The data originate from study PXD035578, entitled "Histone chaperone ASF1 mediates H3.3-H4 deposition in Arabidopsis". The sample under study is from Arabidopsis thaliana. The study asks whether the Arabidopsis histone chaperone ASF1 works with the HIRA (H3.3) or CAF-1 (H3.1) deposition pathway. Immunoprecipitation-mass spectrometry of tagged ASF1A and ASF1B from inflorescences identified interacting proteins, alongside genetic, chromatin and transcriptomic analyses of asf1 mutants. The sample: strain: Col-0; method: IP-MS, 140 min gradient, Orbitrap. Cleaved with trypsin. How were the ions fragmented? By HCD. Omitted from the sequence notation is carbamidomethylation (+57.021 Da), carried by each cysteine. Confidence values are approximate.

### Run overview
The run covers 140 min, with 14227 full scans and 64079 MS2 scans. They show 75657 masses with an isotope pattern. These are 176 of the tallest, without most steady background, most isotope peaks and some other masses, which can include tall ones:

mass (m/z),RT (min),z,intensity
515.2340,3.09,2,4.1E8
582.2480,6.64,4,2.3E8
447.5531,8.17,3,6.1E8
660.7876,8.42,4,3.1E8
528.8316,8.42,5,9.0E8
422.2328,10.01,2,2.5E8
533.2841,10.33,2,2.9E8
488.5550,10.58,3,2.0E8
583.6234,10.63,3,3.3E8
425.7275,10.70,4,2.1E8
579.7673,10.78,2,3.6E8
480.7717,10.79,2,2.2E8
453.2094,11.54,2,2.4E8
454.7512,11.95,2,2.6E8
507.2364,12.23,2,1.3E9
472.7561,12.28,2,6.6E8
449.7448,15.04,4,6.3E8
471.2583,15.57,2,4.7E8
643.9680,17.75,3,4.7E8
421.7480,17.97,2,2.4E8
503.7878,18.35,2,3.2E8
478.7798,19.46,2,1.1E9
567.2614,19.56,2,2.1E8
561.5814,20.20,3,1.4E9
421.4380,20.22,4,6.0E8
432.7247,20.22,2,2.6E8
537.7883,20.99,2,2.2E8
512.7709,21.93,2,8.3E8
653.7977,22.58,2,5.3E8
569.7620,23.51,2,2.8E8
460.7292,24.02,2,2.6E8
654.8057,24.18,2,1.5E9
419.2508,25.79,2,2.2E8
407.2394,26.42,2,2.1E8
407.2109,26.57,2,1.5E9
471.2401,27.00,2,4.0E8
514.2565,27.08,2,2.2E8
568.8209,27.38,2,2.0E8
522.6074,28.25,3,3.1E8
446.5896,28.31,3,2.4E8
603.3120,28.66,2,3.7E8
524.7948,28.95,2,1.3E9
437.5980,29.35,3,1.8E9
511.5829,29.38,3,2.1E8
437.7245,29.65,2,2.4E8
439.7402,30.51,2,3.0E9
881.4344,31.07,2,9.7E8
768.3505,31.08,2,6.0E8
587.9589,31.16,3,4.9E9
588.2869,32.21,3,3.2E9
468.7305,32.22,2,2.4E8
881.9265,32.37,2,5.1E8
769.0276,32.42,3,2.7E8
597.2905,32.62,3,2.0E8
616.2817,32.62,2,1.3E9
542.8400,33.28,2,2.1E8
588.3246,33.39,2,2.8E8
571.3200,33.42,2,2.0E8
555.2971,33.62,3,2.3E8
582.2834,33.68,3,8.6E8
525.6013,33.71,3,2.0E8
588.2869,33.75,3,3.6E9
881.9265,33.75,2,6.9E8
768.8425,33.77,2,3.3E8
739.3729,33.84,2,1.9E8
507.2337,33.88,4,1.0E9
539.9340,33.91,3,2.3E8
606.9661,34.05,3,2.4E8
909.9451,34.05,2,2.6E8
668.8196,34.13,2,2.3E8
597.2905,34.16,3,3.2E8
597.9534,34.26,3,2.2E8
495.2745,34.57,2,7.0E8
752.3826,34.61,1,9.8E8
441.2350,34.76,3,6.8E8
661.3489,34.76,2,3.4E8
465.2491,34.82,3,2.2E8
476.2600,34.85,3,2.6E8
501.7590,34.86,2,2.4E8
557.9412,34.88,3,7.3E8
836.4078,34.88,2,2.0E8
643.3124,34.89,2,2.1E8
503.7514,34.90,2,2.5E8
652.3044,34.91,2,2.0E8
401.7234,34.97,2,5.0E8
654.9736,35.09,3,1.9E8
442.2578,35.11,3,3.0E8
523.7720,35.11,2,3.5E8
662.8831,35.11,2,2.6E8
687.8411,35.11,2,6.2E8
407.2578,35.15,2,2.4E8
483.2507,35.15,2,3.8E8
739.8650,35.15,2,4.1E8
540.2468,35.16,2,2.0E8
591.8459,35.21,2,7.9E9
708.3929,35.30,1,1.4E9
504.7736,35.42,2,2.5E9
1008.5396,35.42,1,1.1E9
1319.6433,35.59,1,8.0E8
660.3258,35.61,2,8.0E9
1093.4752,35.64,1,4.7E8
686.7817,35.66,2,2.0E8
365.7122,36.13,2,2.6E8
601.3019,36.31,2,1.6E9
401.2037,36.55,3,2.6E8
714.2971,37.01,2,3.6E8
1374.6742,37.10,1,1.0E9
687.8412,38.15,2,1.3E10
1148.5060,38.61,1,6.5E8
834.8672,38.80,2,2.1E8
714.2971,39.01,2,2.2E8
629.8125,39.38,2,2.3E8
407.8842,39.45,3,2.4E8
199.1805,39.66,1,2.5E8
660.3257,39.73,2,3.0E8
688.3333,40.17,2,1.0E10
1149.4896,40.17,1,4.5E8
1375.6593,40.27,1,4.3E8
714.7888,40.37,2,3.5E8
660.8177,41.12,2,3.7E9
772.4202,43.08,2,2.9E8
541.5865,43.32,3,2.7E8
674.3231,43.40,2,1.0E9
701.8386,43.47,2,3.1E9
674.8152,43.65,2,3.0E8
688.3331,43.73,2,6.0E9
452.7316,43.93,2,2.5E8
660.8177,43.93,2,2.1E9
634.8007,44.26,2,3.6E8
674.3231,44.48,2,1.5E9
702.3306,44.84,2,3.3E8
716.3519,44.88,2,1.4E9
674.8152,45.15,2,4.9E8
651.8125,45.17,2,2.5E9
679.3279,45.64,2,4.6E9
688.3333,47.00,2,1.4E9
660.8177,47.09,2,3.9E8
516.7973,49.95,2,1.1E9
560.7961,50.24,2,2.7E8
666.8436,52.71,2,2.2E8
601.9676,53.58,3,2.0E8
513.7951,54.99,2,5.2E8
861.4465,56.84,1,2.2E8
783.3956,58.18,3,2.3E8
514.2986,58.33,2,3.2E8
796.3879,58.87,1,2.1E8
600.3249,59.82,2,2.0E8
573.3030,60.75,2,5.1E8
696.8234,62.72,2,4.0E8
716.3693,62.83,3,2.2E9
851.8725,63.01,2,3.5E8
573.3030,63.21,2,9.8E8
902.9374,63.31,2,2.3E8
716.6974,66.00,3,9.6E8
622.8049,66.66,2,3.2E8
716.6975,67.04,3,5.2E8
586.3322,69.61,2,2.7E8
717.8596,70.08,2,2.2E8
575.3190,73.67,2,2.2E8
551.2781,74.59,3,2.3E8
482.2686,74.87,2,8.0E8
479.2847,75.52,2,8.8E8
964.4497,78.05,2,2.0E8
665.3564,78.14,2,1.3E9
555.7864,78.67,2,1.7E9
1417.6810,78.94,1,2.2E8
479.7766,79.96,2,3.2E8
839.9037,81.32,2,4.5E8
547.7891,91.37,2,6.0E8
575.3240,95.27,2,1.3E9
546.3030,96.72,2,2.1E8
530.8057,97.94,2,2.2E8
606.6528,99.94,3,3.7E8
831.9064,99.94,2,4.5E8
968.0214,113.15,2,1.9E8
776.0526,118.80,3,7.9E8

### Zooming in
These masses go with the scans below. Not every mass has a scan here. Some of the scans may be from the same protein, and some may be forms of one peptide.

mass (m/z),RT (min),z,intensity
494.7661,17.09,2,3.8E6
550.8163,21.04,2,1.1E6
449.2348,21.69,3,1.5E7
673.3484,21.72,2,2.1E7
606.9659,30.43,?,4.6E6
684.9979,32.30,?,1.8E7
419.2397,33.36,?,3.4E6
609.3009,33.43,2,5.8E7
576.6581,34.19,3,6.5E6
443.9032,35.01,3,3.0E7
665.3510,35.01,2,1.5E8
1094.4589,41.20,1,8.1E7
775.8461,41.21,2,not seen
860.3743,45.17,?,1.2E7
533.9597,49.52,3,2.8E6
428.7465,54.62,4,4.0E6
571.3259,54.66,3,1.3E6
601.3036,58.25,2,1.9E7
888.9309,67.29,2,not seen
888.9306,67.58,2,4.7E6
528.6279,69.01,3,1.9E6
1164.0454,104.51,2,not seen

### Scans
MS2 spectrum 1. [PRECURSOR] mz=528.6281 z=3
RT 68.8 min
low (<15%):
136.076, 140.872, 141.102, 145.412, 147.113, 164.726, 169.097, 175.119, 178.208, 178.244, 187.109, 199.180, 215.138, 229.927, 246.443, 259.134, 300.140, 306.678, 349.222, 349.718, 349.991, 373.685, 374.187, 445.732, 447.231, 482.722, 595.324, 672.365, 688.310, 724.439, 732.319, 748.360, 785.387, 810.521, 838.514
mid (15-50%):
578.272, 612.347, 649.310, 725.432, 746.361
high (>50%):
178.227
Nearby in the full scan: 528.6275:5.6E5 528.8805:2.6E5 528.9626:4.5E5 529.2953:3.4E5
Peak identities:
175.119 y1 +R
447.231 y4 +ASN
578.272 y5 +M
649.310 y6 +A
746.361 y7 +P
373.685 y7²⁺
612.347 b5
306.678 b5²⁺
725.432 b6 +I
838.514 b7 +L
595.324 b5-NH3
199.180 a2
810.521 a7
141.102 int. PA-CO
169.097 int. PA
300.140 int. PAM
Best match: LLRNDILPAMASNR - 0.99
From: Protein HIRA (HIRA, Q9LXN4)

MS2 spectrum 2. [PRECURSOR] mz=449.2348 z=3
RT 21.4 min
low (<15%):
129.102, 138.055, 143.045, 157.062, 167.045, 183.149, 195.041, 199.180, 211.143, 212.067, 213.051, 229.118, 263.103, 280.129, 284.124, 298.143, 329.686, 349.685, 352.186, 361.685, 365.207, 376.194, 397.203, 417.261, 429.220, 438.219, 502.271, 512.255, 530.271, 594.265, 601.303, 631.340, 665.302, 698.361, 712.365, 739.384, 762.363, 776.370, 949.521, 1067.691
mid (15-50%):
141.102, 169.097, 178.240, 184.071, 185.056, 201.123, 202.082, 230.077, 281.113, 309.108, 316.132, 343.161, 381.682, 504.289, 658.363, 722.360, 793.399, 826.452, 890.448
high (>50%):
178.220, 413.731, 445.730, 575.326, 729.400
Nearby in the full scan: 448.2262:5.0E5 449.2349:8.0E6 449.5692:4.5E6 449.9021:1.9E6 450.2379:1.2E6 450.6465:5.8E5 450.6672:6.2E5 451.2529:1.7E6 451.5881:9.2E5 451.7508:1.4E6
Peak identities:
417.261 y3 +NRK
504.289 y4 +S
575.326 y5 +A
722.360 y6 +M(+15.99)
361.685 y6²⁺
793.399 y7 +A
397.203 y7²⁺
890.448 y8 +P
445.730 y8²⁺
502.271 y9²⁺ +L
230.077 b2 +ND
343.161 b3 +I
129.102 y1-H2O
658.363 y6-CH4SO
329.686 y6-CH4SO²⁺
729.400 y7-CH4SO
776.370 y7-NH3
365.207 y7-CH4SO²⁺
826.452 y8-CH4SO
413.731 y8-CH4SO²⁺
212.067 b2-H2O
213.051 b2-NH3
202.082 a2
316.132 int. PAM(+15.99)
429.220 int. LPAM(+15.99)
Best match: NDILPAM(+15.99)ASNRK - 0.99
From: Protein HIRA (HIRA, Q9LXN4)

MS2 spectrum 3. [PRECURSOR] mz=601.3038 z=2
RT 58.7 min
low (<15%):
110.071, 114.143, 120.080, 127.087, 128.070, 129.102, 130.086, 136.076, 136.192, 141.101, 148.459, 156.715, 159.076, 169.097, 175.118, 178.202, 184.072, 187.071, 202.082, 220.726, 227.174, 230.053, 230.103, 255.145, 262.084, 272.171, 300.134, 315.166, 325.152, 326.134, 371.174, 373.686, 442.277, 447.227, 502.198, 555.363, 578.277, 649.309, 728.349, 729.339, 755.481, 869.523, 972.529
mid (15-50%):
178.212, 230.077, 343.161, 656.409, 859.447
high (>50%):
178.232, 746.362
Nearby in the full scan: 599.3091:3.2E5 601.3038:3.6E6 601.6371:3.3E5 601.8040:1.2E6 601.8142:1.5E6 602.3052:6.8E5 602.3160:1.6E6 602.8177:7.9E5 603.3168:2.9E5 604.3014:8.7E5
Against scan 1, this peptide measures about 382.27 Da lighter. Shared peaks include scan 1's y1, y4, y5, y6, y7 and y7²⁺. Moved by the same mass: scan 1's b5 to 230.077 (b2 here), b6 to 343.161 (b3 here).
Peak identities:
175.118 y1 +R
447.227 y4 +ASN
578.277 y5 +M
649.309 y6 +A
746.362 y7 +P
373.686 y7²⁺
859.447 y8 +L
972.529 y9 +I
230.077 b2 +ND
343.161 b3 +I
728.349 y7-H2O
729.339 y7-NH3
326.134 b3-NH3
202.082 a2
315.166 a3
141.101 int. PA-CO
159.076 int. AS
169.097 int. PA
227.174 int. IL
371.174 int. PAMA
Best match: NDILPAMASNR - 0.99
From: Protein HIRA (HIRA, Q9LXN4)
Likely interfering peptide: GEM(+15.99)NVTLGIPR/2 at m/z 601.81, with b2 187.071, y2 272.171, y4 442.277, y5 555.363, y6 656.409, y7 755.481, y8 869.523

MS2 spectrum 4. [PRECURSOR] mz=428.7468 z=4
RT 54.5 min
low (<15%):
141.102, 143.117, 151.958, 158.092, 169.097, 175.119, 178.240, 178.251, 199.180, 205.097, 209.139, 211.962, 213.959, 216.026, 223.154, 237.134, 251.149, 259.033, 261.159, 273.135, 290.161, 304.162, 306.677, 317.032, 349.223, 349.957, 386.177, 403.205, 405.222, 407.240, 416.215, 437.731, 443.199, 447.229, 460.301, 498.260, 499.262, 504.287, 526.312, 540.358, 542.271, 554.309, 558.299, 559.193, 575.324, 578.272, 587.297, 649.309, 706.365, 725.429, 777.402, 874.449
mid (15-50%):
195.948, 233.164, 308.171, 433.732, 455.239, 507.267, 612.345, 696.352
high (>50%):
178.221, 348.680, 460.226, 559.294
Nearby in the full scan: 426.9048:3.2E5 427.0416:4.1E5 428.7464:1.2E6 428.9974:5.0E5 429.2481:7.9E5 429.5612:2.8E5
Relative to scan 1, the neutral mass is about 128.10 Da heavier. The peaks in common include that scan's b5, b5²⁺ and b6. Shifted by that mass, divided by the ion's charge: scan 1's y4 to 575.324 (y5 here), y5 to 706.365 (y6 here), y6 to 777.402 (y7 here), y7 to 874.449 (y8 here), y7²⁺ to 437.731 (y8²⁺ here).
Peak identities:
504.287 y4
575.324 y5 +A
706.365 y6 +M
777.402 y7 +A
874.449 y8 +P
437.731 y8²⁺
612.345 b5
306.677 b5²⁺
725.429 b6 +I
558.299 y5-NH3
199.180 a2
Best match: LLRNDILPAMASNRK - 0.90
From: Protein HIRA (HIRA, Q9LXN4)

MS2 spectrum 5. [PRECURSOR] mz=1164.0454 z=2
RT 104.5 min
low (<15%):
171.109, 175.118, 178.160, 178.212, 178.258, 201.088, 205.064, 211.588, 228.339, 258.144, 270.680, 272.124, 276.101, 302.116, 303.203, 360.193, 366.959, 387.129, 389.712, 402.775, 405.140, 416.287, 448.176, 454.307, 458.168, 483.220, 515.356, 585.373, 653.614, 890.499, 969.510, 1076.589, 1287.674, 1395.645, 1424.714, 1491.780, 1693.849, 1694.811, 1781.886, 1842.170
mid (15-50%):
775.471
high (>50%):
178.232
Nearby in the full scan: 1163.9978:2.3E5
Peak identities:
303.203 y3 +GVK
416.287 y4 +L
515.356 y5 +V
775.471 y7 +PY
890.499 y8 +D
1076.589 y9 +W
1491.780 y13
1693.849 y15 +SD
205.064 b2 +GM(+15.99)
276.101 b3 +A
405.140 b4 +E
387.129 b4-H2O
458.168 b5-H2O
483.220 b6-CH4SO
272.124 int. AEA
360.193 int. PYV
Best match: GM(+15.99)AEAASSDTNLSWDPYVLGVK - 0.99
From: Protein HIRA (HIRA, Q9LXN4)

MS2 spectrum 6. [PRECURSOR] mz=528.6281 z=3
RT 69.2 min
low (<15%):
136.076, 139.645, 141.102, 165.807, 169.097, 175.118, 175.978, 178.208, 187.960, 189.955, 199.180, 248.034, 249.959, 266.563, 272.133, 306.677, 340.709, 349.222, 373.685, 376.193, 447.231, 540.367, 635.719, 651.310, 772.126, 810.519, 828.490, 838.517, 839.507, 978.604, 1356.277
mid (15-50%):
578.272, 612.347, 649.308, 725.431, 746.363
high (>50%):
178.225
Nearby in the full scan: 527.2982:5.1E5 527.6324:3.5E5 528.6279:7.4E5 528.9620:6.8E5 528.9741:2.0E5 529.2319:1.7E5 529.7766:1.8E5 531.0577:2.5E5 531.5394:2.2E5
Same precursor as scan 1 and at about the same time. The peaks in common include scan 1's b6, b7, y1, y4, y5, y6, y7 and y7²⁺.
Peak identities:
175.118 y1 +R
376.193 y3 +SN
447.231 y4 +A
578.272 y5 +M
649.308 y6 +A
746.363 y7 +P
373.685 y7²⁺
612.347 b5
306.677 b5²⁺
725.431 b6 +I
838.517 b7 +L
272.133 y2-NH3
199.180 a2
810.519 a7
141.102 int. PA-CO
169.097 int. PA
Best match: LLRNDILPAMASNR - 0.99
From: Protein HIRA (HIRA, Q9LXN4)

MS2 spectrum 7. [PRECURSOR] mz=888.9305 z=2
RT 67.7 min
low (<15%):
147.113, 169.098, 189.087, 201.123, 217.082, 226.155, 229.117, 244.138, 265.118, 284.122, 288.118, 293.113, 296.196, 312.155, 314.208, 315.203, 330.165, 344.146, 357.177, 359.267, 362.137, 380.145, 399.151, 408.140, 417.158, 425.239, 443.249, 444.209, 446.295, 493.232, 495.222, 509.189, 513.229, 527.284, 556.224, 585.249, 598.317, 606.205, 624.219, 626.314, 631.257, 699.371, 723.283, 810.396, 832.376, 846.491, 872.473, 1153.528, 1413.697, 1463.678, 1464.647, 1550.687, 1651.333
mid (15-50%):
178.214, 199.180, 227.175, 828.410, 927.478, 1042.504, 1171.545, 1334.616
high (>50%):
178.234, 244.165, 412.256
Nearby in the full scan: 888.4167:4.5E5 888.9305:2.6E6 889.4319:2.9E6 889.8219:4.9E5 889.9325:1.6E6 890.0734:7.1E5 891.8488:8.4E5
Peak identities:
147.113 y1 +K
244.165 y2 +P
315.203 y3 +A
412.256 y4 +P
527.284 y5 +D
598.317 y6 +A
699.371 y7 +T
828.410 y8 +E
927.478 y9 +V
1042.504 y10 +D
1171.545 y11 +E
1334.616 y12 +Y
1550.687 y14 +SE
227.175 b2 +LL
314.208 b3 +S
443.249 b4 +E
226.155 y2-H2O
810.396 y8-H2O
1153.528 y11-H2O
296.196 b3-H2O
425.239 b4-H2O
199.180 a2
169.098 int. PA
189.087 int. SE-CO
201.123 int. LS
217.082 int. SE
229.117 int. VE
265.118 int. EY-CO
284.122 int. ADP
288.118 int. TAD
293.113 int. EY
312.155 int. LSE-H2O
330.165 int. LSE
344.146 int. EDV
362.137 int. SEY-H2O
380.145 int. SEY
408.140 int. YED
417.158 int. ETAD
493.232 int. LSEY
509.189 int. SEYE
Best match: LLSEYEDVETADPAPK - 0.99
From: Protein HIRA (HIRA, Q9LXN4)

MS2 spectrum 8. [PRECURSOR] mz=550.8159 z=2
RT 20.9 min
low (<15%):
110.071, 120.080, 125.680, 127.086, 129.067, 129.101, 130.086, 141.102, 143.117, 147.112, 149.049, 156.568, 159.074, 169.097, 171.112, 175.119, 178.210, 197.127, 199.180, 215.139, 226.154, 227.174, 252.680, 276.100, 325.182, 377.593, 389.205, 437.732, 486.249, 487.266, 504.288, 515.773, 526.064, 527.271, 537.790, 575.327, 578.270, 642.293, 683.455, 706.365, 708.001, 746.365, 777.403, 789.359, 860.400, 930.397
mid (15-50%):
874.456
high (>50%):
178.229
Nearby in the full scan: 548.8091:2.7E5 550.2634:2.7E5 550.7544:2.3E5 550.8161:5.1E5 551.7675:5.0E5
Compared with scan 4, this peptide measures about 611.34 Da lighter. Recurring here: scan 4's y4, y5, y6, y7, y8 and y8²⁺.
Peak identities:
147.112 y1 +K
504.288 y4 +SNR
575.327 y5 +A
706.365 y6 +M
777.403 y7 +A
389.205 y7²⁺
874.456 y8 +P
437.732 y8²⁺
227.174 b2 +IL
129.101 y1-H2O
130.086 y1-NH3
487.266 y4-NH3
199.180 a2
Best match: ILPAMASNRK - 0.99
From: Protein HIRA (HIRA, Q9LXN4)

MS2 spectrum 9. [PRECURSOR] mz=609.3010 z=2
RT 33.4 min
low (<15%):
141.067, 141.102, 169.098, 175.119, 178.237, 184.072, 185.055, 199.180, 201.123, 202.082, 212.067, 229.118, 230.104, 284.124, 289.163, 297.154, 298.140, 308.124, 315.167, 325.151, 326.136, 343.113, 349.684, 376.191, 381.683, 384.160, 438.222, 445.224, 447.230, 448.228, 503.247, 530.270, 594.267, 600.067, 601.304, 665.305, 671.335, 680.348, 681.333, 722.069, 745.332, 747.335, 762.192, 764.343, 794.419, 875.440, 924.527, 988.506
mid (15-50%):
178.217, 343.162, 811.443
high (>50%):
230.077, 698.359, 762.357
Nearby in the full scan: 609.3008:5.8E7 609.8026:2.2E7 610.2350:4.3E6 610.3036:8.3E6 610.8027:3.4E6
Against scan 3, this peptide measures about 15.99 Da heavier. Shared peaks include scan 3's b2, b3, y1 and y4. Shifted by that mass, divided by the ion's charge: that scan's y5 to 594.267, y6 to 665.305, y7 to 762.357, y7²⁺ to 381.683, y8 to 875.440.
Peak identities:
175.119 y1 +R
289.163 y2 +N
376.191 y3 +S
447.230 y4 +A
594.267 y5 +M(+15.99)
665.305 y6 +A
762.357 y7 +P
381.683 y7²⁺
875.440 y8 +L
438.222 y8²⁺
230.077 b2 +ND
343.162 b3 +I
530.270 y5-CH4SO
601.304 y6-CH4SO
698.359 y7-CH4SO
745.332 y7-NH3
349.684 y7-CH4SO²⁺
811.443 y8-CH4SO
924.527 y9-CH4SO
212.067 b2-H2O
325.151 b3-H2O
326.136 b3-NH3
202.082 a2
315.167 a3
141.102 int. PA-CO
169.098 int. PA
201.123 int. DI-CO
229.118 int. DI
Best match: NDILPAM(+15.99)ASNR - 0.99
From: Protein HIRA (HIRA, Q9LXN4)

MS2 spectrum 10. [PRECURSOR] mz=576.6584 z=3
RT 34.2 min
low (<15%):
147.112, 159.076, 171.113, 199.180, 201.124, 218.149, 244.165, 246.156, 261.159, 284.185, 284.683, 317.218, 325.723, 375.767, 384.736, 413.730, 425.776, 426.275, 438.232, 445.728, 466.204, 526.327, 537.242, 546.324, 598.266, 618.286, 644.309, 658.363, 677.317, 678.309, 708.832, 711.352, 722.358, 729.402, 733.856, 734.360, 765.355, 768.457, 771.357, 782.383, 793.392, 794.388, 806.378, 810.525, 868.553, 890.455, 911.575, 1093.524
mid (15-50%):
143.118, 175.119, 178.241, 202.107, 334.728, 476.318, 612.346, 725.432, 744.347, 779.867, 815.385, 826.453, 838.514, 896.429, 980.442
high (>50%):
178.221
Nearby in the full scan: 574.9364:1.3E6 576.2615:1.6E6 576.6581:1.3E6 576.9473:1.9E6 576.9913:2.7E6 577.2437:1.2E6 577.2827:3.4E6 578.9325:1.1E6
Compared with scan 4, this peptide measures about 16.00 Da heavier. Recurring here: that scan's b5 and b6. Shifted by that mass, divided by the ion's charge: that scan's y6 to 722.358, y7 to 793.392, y8 to 890.455, y8²⁺ to 445.728.
Peak identities:
147.112 y1 +K
722.358 y6
793.392 y7 +A
890.455 y8 +P
445.728 y8²⁺
612.346 b5
725.432 b6 +I
838.514 b7 +L
658.363 y6-CH4SO
729.402 y7-CH4SO
826.453 y8-CH4SO
413.730 y8-CH4SO²⁺
199.180 a2
Best match: LLRNDILPAM(+15.99)ASNRK - 0.90
From: Protein HIRA (HIRA, Q9LXN4)

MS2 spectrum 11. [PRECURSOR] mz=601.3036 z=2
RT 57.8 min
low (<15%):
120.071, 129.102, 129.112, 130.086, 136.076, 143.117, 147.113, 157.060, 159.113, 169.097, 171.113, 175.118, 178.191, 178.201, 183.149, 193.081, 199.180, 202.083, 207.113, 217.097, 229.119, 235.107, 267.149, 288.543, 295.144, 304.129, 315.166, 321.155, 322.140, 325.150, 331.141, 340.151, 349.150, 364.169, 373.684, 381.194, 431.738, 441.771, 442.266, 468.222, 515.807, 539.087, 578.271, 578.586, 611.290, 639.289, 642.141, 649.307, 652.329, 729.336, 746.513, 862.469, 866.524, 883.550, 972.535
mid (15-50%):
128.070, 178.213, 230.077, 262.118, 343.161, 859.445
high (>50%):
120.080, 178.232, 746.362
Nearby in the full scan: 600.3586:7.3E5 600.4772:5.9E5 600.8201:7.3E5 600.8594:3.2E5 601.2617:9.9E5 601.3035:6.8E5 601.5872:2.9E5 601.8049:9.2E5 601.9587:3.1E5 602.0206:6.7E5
The same precursor as scan 3. Recurring here: scan 3's b3, y1, y5, y6, y7, y7²⁺, y8 and y9.
Peak identities:
175.118 y1 +R
578.271 y5
649.307 y6 +A
746.362 y7 +P
373.684 y7²⁺
859.445 y8 +L
972.535 y9 +I
230.077 b2 +ND
343.161 b3 +I
729.336 y7-NH3
325.150 b3-H2O
202.083 a2
315.166 a3
129.112 R immonium
Best match: NDILPAMASNR - 0.99
From: Protein HIRA (HIRA, Q9LXN4)

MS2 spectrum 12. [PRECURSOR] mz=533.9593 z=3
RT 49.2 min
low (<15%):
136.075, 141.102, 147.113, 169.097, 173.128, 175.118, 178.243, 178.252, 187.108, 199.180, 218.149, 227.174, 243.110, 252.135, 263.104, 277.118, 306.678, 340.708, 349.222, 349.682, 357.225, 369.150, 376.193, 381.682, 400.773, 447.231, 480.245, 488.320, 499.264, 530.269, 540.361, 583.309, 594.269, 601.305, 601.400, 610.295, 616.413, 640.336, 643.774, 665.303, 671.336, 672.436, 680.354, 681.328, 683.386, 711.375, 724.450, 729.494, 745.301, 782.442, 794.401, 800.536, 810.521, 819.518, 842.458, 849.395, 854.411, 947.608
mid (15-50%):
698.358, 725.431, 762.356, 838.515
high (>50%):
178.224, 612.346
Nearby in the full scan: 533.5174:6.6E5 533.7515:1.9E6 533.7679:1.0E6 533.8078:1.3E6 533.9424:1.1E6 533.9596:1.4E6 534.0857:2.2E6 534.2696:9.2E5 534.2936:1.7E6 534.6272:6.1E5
Compared with scan 1, the neutral mass is about 15.99 Da heavier. Recurring here: that scan's b5, b5²⁺, b6, b7, y1 and y4. Moved by the same mass, divided by the ion's charge: that scan's y5 to 594.269, y6 to 665.303, y7 to 762.356, y7²⁺ to 381.682.
Peak identities:
175.118 y1 +R
376.193 y3 +SN
447.231 y4 +A
594.269 y5 +M(+15.99)
665.303 y6 +A
762.356 y7 +P
381.682 y7²⁺
227.174 b2 +LL
612.346 b5 +RND
306.678 b5²⁺
725.431 b6 +I
838.515 b7 +L
530.269 y5-CH4SO
601.305 y6-CH4SO
698.358 y7-CH4SO
349.682 y7-CH4SO²⁺
199.180 a2
810.521 a7
499.264 int. LRND
Best match: LLRNDILPAM(+15.99)ASNR - 0.99
From: Protein HIRA (HIRA, Q9LXN4)

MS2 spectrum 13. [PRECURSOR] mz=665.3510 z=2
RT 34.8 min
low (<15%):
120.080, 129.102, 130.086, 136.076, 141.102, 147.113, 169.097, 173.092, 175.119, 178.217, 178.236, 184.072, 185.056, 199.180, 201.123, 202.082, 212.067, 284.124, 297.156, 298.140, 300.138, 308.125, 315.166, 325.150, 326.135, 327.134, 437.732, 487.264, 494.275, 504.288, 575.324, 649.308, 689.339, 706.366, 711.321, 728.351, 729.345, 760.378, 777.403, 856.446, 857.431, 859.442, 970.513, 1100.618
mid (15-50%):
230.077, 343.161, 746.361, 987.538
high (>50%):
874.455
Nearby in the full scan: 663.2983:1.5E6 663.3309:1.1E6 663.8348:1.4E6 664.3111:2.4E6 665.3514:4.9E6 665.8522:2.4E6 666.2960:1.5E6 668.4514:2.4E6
Against scan 2, the neutral mass is about 16.00 Da lighter. Shared peaks include scan 2's b2, b3, y4 and y5. Shifted by that mass, divided by the ion's charge: scan 2's y6 to 706.366, y7 to 777.403, y8 to 874.455, y8²⁺ to 437.732, y9²⁺ to 494.275.
Peak identities:
147.113 y1 +K
504.288 y4 +SNR
575.324 y5 +A
706.366 y6 +M
777.403 y7 +A
874.455 y8 +P
437.732 y8²⁺
987.538 y9 +L
494.275 y9²⁺
1100.618 y10 +I
230.077 b2 +ND
343.161 b3 +I
129.102 y1-H2O
130.086 y1-NH3
487.264 y4-NH3
689.339 y6-NH3
760.378 y7-NH3
856.446 y8-H2O
857.431 y8-NH3
970.513 y9-NH3
212.067 b2-H2O
325.150 b3-H2O
326.135 b3-NH3
202.082 a2
315.166 a3
141.102 int. PA-CO
169.097 int. PA
300.138 int. PAM
Best match: NDILPAMASNRK - 0.99
From: Protein HIRA (HIRA, Q9LXN4)

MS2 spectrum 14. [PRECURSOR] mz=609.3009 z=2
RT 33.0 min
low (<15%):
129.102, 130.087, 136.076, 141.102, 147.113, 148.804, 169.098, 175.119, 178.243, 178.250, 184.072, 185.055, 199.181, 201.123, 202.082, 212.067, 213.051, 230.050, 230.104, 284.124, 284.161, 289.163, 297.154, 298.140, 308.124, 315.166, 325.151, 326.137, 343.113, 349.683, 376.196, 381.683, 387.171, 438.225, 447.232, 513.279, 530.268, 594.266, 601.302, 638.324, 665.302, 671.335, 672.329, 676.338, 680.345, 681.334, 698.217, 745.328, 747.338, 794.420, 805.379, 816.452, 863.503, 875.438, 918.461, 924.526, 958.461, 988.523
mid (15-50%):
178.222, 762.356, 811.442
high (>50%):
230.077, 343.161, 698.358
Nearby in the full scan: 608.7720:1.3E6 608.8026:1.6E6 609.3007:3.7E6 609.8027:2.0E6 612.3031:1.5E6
Same precursor as scan 9 and at about the same time. The peaks in common include that scan's y3, y4, y5, y6, y7, y7²⁺, y8 and y8²⁺.
Peak identities:
175.119 y1 +R
289.163 y2 +N
376.196 y3 +S
447.232 y4 +A
594.266 y5 +M(+15.99)
665.302 y6 +A
762.356 y7 +P
381.683 y7²⁺
875.438 y8 +L
438.225 y8²⁺
988.523 y9 +I
230.077 b2 +ND
343.161 b3 +I
530.268 y5-CH4SO
601.302 y6-CH4SO
698.358 y7-CH4SO
745.328 y7-NH3
349.683 y7-CH4SO²⁺
811.442 y8-CH4SO
924.526 y9-CH4SO
212.067 b2-H2O
213.051 b2-NH3
325.151 b3-H2O
326.137 b3-NH3
202.082 a2
315.166 a3
141.102 int. PA-CO
169.098 int. PA
387.171 int. PAM(+15.99)A
Best match: NDILPAM(+15.99)ASNR - 0.99
From: Protein HIRA (HIRA, Q9LXN4)

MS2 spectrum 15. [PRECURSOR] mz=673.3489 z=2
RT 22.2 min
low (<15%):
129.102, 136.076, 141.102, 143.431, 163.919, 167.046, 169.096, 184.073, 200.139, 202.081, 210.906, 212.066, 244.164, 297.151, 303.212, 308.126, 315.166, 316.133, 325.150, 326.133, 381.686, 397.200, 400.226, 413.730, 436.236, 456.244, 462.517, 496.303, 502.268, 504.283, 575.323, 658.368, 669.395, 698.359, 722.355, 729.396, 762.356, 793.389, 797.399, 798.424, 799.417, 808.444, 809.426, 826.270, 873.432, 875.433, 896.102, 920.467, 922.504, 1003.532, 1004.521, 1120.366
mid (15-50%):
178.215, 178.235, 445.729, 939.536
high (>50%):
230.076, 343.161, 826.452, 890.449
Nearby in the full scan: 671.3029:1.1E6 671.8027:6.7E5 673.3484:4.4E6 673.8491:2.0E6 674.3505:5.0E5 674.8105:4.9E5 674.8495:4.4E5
The same neutral mass as scan 2, in a different charge state. Recurring here: that scan's y4, y5, y6, y7, y7²⁺, y8, y8²⁺ and y9²⁺.
Peak identities:
303.212 y2 +RK
504.283 y4 +SN
575.323 y5 +A
722.355 y6 +M(+15.99)
793.389 y7 +A
397.200 y7²⁺
890.449 y8 +P
445.729 y8²⁺
1003.532 y9 +L
502.268 y9²⁺
230.076 b2 +ND
343.161 b3 +I
456.244 b4 +L
129.102 y1-H2O
400.226 y3-NH3
729.396 y7-CH4SO
826.452 y8-CH4SO
873.432 y8-NH3
413.730 y8-CH4SO²⁺
939.536 y9-CH4SO
212.066 b2-H2O
325.150 b3-H2O
326.133 b3-NH3
202.081 a2
315.166 a3
141.102 int. PA-CO
169.096 int. PA
316.133 int. PAM(+15.99)
Best match: NDILPAM(+15.99)ASNRK - 0.99
From: Protein HIRA (HIRA, Q9LXN4)

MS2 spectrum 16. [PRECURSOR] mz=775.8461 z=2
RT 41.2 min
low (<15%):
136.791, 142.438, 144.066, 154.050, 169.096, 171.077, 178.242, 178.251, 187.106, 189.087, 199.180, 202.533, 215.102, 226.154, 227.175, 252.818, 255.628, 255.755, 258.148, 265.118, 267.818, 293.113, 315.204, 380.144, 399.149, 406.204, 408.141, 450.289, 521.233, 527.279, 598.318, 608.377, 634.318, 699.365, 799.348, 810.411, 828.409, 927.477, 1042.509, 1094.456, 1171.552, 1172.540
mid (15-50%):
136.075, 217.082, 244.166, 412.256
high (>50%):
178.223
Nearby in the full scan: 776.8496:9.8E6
Against scan 7, this peptide measures about 226.17 Da lighter. Recurring here: that scan's y4, y5, y6, y7, y8, y9, y10 and y11. Shifted by that mass: that scan's b4 to 217.082 (b2 here).
Peak identities:
244.166 y2 +PK
315.204 y3 +A
412.256 y4 +P
527.279 y5 +D
598.318 y6 +A
699.365 y7 +T
828.409 y8 +E
927.477 y9 +V
1042.509 y10 +D
1171.552 y11 +E
217.082 b2 +SE
380.144 b3 +Y
226.154 y2-H2O
189.087 a2
169.096 int. PA
187.106 int. DV-CO
215.102 int. DV
265.118 int. EY-CO
293.113 int. EY
408.141 int. YED
136.075 Y immonium
Best match: SEYEDVETADPAPK - 0.99
From: Protein HIRA (HIRA, Q9LXN4)

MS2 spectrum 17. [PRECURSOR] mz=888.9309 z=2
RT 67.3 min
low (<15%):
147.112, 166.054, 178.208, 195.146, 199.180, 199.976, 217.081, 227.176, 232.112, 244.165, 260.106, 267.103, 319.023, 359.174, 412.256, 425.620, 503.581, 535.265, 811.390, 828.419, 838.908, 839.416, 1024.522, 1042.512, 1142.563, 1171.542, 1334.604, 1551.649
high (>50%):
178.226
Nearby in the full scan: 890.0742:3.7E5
The same precursor as scan 7 and at about the same time. Recurring here: that scan's b2, y1, y2, y4, y8, y10, y11 and y12.
Peak identities:
147.112 y1 +K
244.165 y2 +P
412.256 y4 +PA
828.419 y8
1042.512 y10 +DV
1171.542 y11 +E
1334.604 y12 +Y
227.176 b2 +LL
811.390 y8-NH3
199.180 a2
Best match: LLSEYEDVETADPAPK - 0.99
From: Protein HIRA (HIRA, Q9LXN4)

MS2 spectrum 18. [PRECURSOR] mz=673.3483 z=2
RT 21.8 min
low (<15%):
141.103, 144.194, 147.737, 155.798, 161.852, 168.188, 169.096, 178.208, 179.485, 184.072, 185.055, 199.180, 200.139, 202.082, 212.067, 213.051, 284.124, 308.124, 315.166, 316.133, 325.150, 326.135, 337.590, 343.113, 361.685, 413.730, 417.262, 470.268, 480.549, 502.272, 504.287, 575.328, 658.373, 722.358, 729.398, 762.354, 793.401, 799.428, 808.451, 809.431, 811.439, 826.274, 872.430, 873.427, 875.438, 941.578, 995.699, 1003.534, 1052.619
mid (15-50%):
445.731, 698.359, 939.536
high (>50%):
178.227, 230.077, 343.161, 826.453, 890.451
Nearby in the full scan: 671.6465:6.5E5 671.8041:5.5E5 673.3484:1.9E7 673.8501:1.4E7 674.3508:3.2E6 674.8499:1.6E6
Same neutral mass as scan 2, at another charge and at about the same time. The peaks in common include scan 2's y4, y5, y6, y6²⁺, y7, y8, y8²⁺ and y9²⁺.
Peak identities:
417.262 y3 +NRK
504.287 y4 +S
575.328 y5 +A
722.358 y6 +M(+15.99)
361.685 y6²⁺
793.401 y7 +A
890.451 y8 +P
445.731 y8²⁺
1003.534 y9 +L
502.272 y9²⁺
230.077 b2 +ND
343.161 b3 +I
729.398 y7-CH4SO
826.453 y8-CH4SO
872.430 y8-H2O
873.427 y8-NH3
413.730 y8-CH4SO²⁺
939.536 y9-CH4SO
1052.619 y10-CH4SO
212.067 b2-H2O
213.051 b2-NH3
325.150 b3-H2O
326.135 b3-NH3
202.082 a2
315.166 a3
141.103 int. PA-CO
169.096 int. PA
316.133 int. PAM(+15.99)
Best match: NDILPAM(+15.99)ASNRK - 0.99
From: Protein HIRA (HIRA, Q9LXN4)

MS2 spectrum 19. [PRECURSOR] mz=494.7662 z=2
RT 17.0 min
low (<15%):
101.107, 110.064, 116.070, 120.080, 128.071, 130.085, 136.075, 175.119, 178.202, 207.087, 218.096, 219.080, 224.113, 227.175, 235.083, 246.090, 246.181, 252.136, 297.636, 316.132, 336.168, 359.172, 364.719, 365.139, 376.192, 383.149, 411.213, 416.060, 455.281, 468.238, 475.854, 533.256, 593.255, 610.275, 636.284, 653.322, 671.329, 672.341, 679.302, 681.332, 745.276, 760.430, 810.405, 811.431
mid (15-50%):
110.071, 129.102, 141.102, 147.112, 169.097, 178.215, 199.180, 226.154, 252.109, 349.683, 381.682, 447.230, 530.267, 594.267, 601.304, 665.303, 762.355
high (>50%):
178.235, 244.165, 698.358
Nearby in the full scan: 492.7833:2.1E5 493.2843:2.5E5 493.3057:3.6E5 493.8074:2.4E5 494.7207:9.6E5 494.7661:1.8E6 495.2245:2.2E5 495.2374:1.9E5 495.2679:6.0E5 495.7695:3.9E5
Relative to scan 14, the neutral mass is about 229.07 Da lighter. Shared peaks include scan 14's y1, y3, y4, y5, y6, y7 and y7²⁺.
Peak identities:
175.119 y1 +R
376.192 y3 +SN
447.230 y4 +A
594.267 y5 +M(+15.99)
297.636 y5²⁺
665.303 y6 +A
762.355 y7 +P
381.682 y7²⁺
227.175 b2 +IL
530.267 y5-CH4SO
601.304 y6-CH4SO
698.358 y7-CH4SO
349.683 y7-CH4SO²⁺
199.180 a2
316.132 int. PAM(+15.99)
Best match: ILPAM(+15.99)ASNR - 0.99
From: Protein HIRA (HIRA, Q9LXN4)

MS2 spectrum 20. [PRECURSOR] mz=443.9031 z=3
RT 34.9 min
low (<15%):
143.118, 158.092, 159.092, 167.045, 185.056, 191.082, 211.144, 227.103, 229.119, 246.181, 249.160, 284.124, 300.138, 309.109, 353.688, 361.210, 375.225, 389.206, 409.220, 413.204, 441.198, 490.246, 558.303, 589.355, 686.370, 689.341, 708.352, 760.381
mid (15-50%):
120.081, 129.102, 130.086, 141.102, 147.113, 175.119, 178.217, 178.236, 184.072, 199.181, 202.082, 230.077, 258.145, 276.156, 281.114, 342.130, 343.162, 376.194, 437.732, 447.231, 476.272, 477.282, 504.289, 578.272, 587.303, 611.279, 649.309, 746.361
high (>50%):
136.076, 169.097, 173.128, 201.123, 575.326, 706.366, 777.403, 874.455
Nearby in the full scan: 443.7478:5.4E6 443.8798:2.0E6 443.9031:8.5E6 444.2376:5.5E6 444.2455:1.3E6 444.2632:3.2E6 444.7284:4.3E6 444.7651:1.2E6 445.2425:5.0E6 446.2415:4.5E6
The same neutral mass as scan 13, in a different charge state and at about the same time. Recurring here: scan 13's b3, y1, y4, y5, y6, y7, y8 and y8²⁺.
Peak identities:
147.113 y1 +K
504.289 y4 +SNR
575.326 y5 +A
706.366 y6 +M
353.688 y6²⁺
777.403 y7 +A
389.206 y7²⁺
874.455 y8 +P
437.732 y8²⁺
230.077 b2 +ND
343.162 b3 +I
129.102 y1-H2O
130.086 y1-NH3
558.303 y5-NH3
689.341 y6-NH3
760.381 y7-NH3
202.082 a2
300.138 int. PAM
Best match: NDILPAMASNRK - 0.99
From: Protein HIRA (HIRA, Q9LXN4)

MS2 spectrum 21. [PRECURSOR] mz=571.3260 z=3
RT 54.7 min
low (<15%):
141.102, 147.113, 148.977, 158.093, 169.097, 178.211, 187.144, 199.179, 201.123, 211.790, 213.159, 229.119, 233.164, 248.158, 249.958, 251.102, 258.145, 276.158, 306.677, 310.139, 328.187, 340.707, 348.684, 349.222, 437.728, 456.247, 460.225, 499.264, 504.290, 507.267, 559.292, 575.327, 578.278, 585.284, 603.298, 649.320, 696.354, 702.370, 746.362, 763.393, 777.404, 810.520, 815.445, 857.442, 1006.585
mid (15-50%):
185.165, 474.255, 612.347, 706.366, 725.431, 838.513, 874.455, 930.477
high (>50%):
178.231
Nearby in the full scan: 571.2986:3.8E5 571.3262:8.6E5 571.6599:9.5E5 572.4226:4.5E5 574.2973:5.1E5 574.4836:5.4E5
Same neutral mass as scan 4, at another charge and at about the same time. Shared peaks include that scan's b5²⁺, b6, y4, y5, y6, y7, y8 and y8²⁺.
Peak identities:
147.113 y1 +K
504.290 y4 +SNR
575.327 y5 +A
706.366 y6 +M
777.404 y7 +A
874.455 y8 +P
437.728 y8²⁺
612.347 b5
306.677 b5²⁺
725.431 b6 +I
838.513 b7 +L
199.179 a2
810.520 a7
456.247 int. NDIL
499.264 int. LRND
Best match: LLRNDILPAMASNRK - 0.99
From: Protein HIRA (HIRA, Q9LXN4)

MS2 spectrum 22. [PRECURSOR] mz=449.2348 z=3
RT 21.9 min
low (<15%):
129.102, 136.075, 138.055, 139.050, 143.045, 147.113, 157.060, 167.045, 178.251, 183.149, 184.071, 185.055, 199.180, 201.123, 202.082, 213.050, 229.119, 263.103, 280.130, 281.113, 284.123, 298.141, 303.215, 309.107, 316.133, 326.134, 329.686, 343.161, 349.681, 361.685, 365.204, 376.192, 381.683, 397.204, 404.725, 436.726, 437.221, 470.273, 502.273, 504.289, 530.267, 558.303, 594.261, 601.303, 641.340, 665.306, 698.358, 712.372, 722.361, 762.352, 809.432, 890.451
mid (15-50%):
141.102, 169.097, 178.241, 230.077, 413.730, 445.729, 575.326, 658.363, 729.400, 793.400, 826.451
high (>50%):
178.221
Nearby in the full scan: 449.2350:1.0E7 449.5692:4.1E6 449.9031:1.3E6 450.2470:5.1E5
The same precursor as scan 2 and at about the same time. Recurring here: that scan's y5, y6, y6²⁺, y7, y7²⁺, y8, y8²⁺ and y9²⁺.
Peak identities:
147.113 y1 +K
303.215 y2 +R
504.289 y4 +SN
575.326 y5 +A
722.361 y6 +M(+15.99)
361.685 y6²⁺
793.400 y7 +A
397.204 y7²⁺
890.451 y8 +P
445.729 y8²⁺
502.273 y9²⁺ +L
230.077 b2 +ND
343.161 b3 +I
129.102 y1-H2O
558.303 y5-NH3
658.363 y6-CH4SO
329.686 y6-CH4SO²⁺
729.400 y7-CH4SO
365.204 y7-CH4SO²⁺
826.451 y8-CH4SO
413.730 y8-CH4SO²⁺
436.726 y8-H2O²⁺
437.221 y8-NH3²⁺
470.273 y9-CH4SO²⁺
213.050 b2-NH3
326.134 b3-NH3
202.082 a2
316.133 int. PAM(+15.99)
Best match: NDILPAM(+15.99)ASNRK - 0.99
From: Protein HIRA (HIRA, Q9LXN4)

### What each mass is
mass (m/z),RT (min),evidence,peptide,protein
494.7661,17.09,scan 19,ILPAM(+15.99)ASNR,HIRA
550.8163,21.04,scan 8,ILPAMASNRK,HIRA
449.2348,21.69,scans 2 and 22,NDILPAM(+15.99)ASNRK,HIRA
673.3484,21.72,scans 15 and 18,NDILPAM(+15.99)ASNRK,HIRA
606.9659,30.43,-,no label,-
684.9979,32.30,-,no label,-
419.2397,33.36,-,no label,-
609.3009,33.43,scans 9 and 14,NDILPAM(+15.99)ASNR,HIRA
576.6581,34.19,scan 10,LLRNDILPAM(+15.99)ASNRK,HIRA
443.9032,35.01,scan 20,NDILPAMASNRK,HIRA
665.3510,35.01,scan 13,NDILPAMASNRK,HIRA
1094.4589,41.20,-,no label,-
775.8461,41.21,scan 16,SEYEDVETADPAPK,HIRA
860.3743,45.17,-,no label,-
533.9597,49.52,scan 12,LLRNDILPAM(+15.99)ASNR,HIRA
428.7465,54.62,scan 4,LLRNDILPAMASNRK,HIRA
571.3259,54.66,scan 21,LLRNDILPAMASNRK,HIRA
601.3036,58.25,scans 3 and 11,NDILPAMASNR,HIRA
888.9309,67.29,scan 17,LLSEYEDVETADPAPK,HIRA
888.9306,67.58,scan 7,LLSEYEDVETADPAPK,HIRA
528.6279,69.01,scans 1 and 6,LLRNDILPAMASNR,HIRA
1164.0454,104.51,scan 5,GM(+15.99)AEAASSDTNLSWDPYVLGVK,HIRA

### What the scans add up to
- Scans 1, 2, 3, 4, 5, 6, 7, 8, 9, 10, 11, 12, 13, 14, 15, 16, 17, 18, 19, 20, 21 and 22: 9 peptides of Protein HIRA (HIRA, Q9LXN4). These scans cover residues 887-908, 912-926 and 937-952 of its 1024 residues.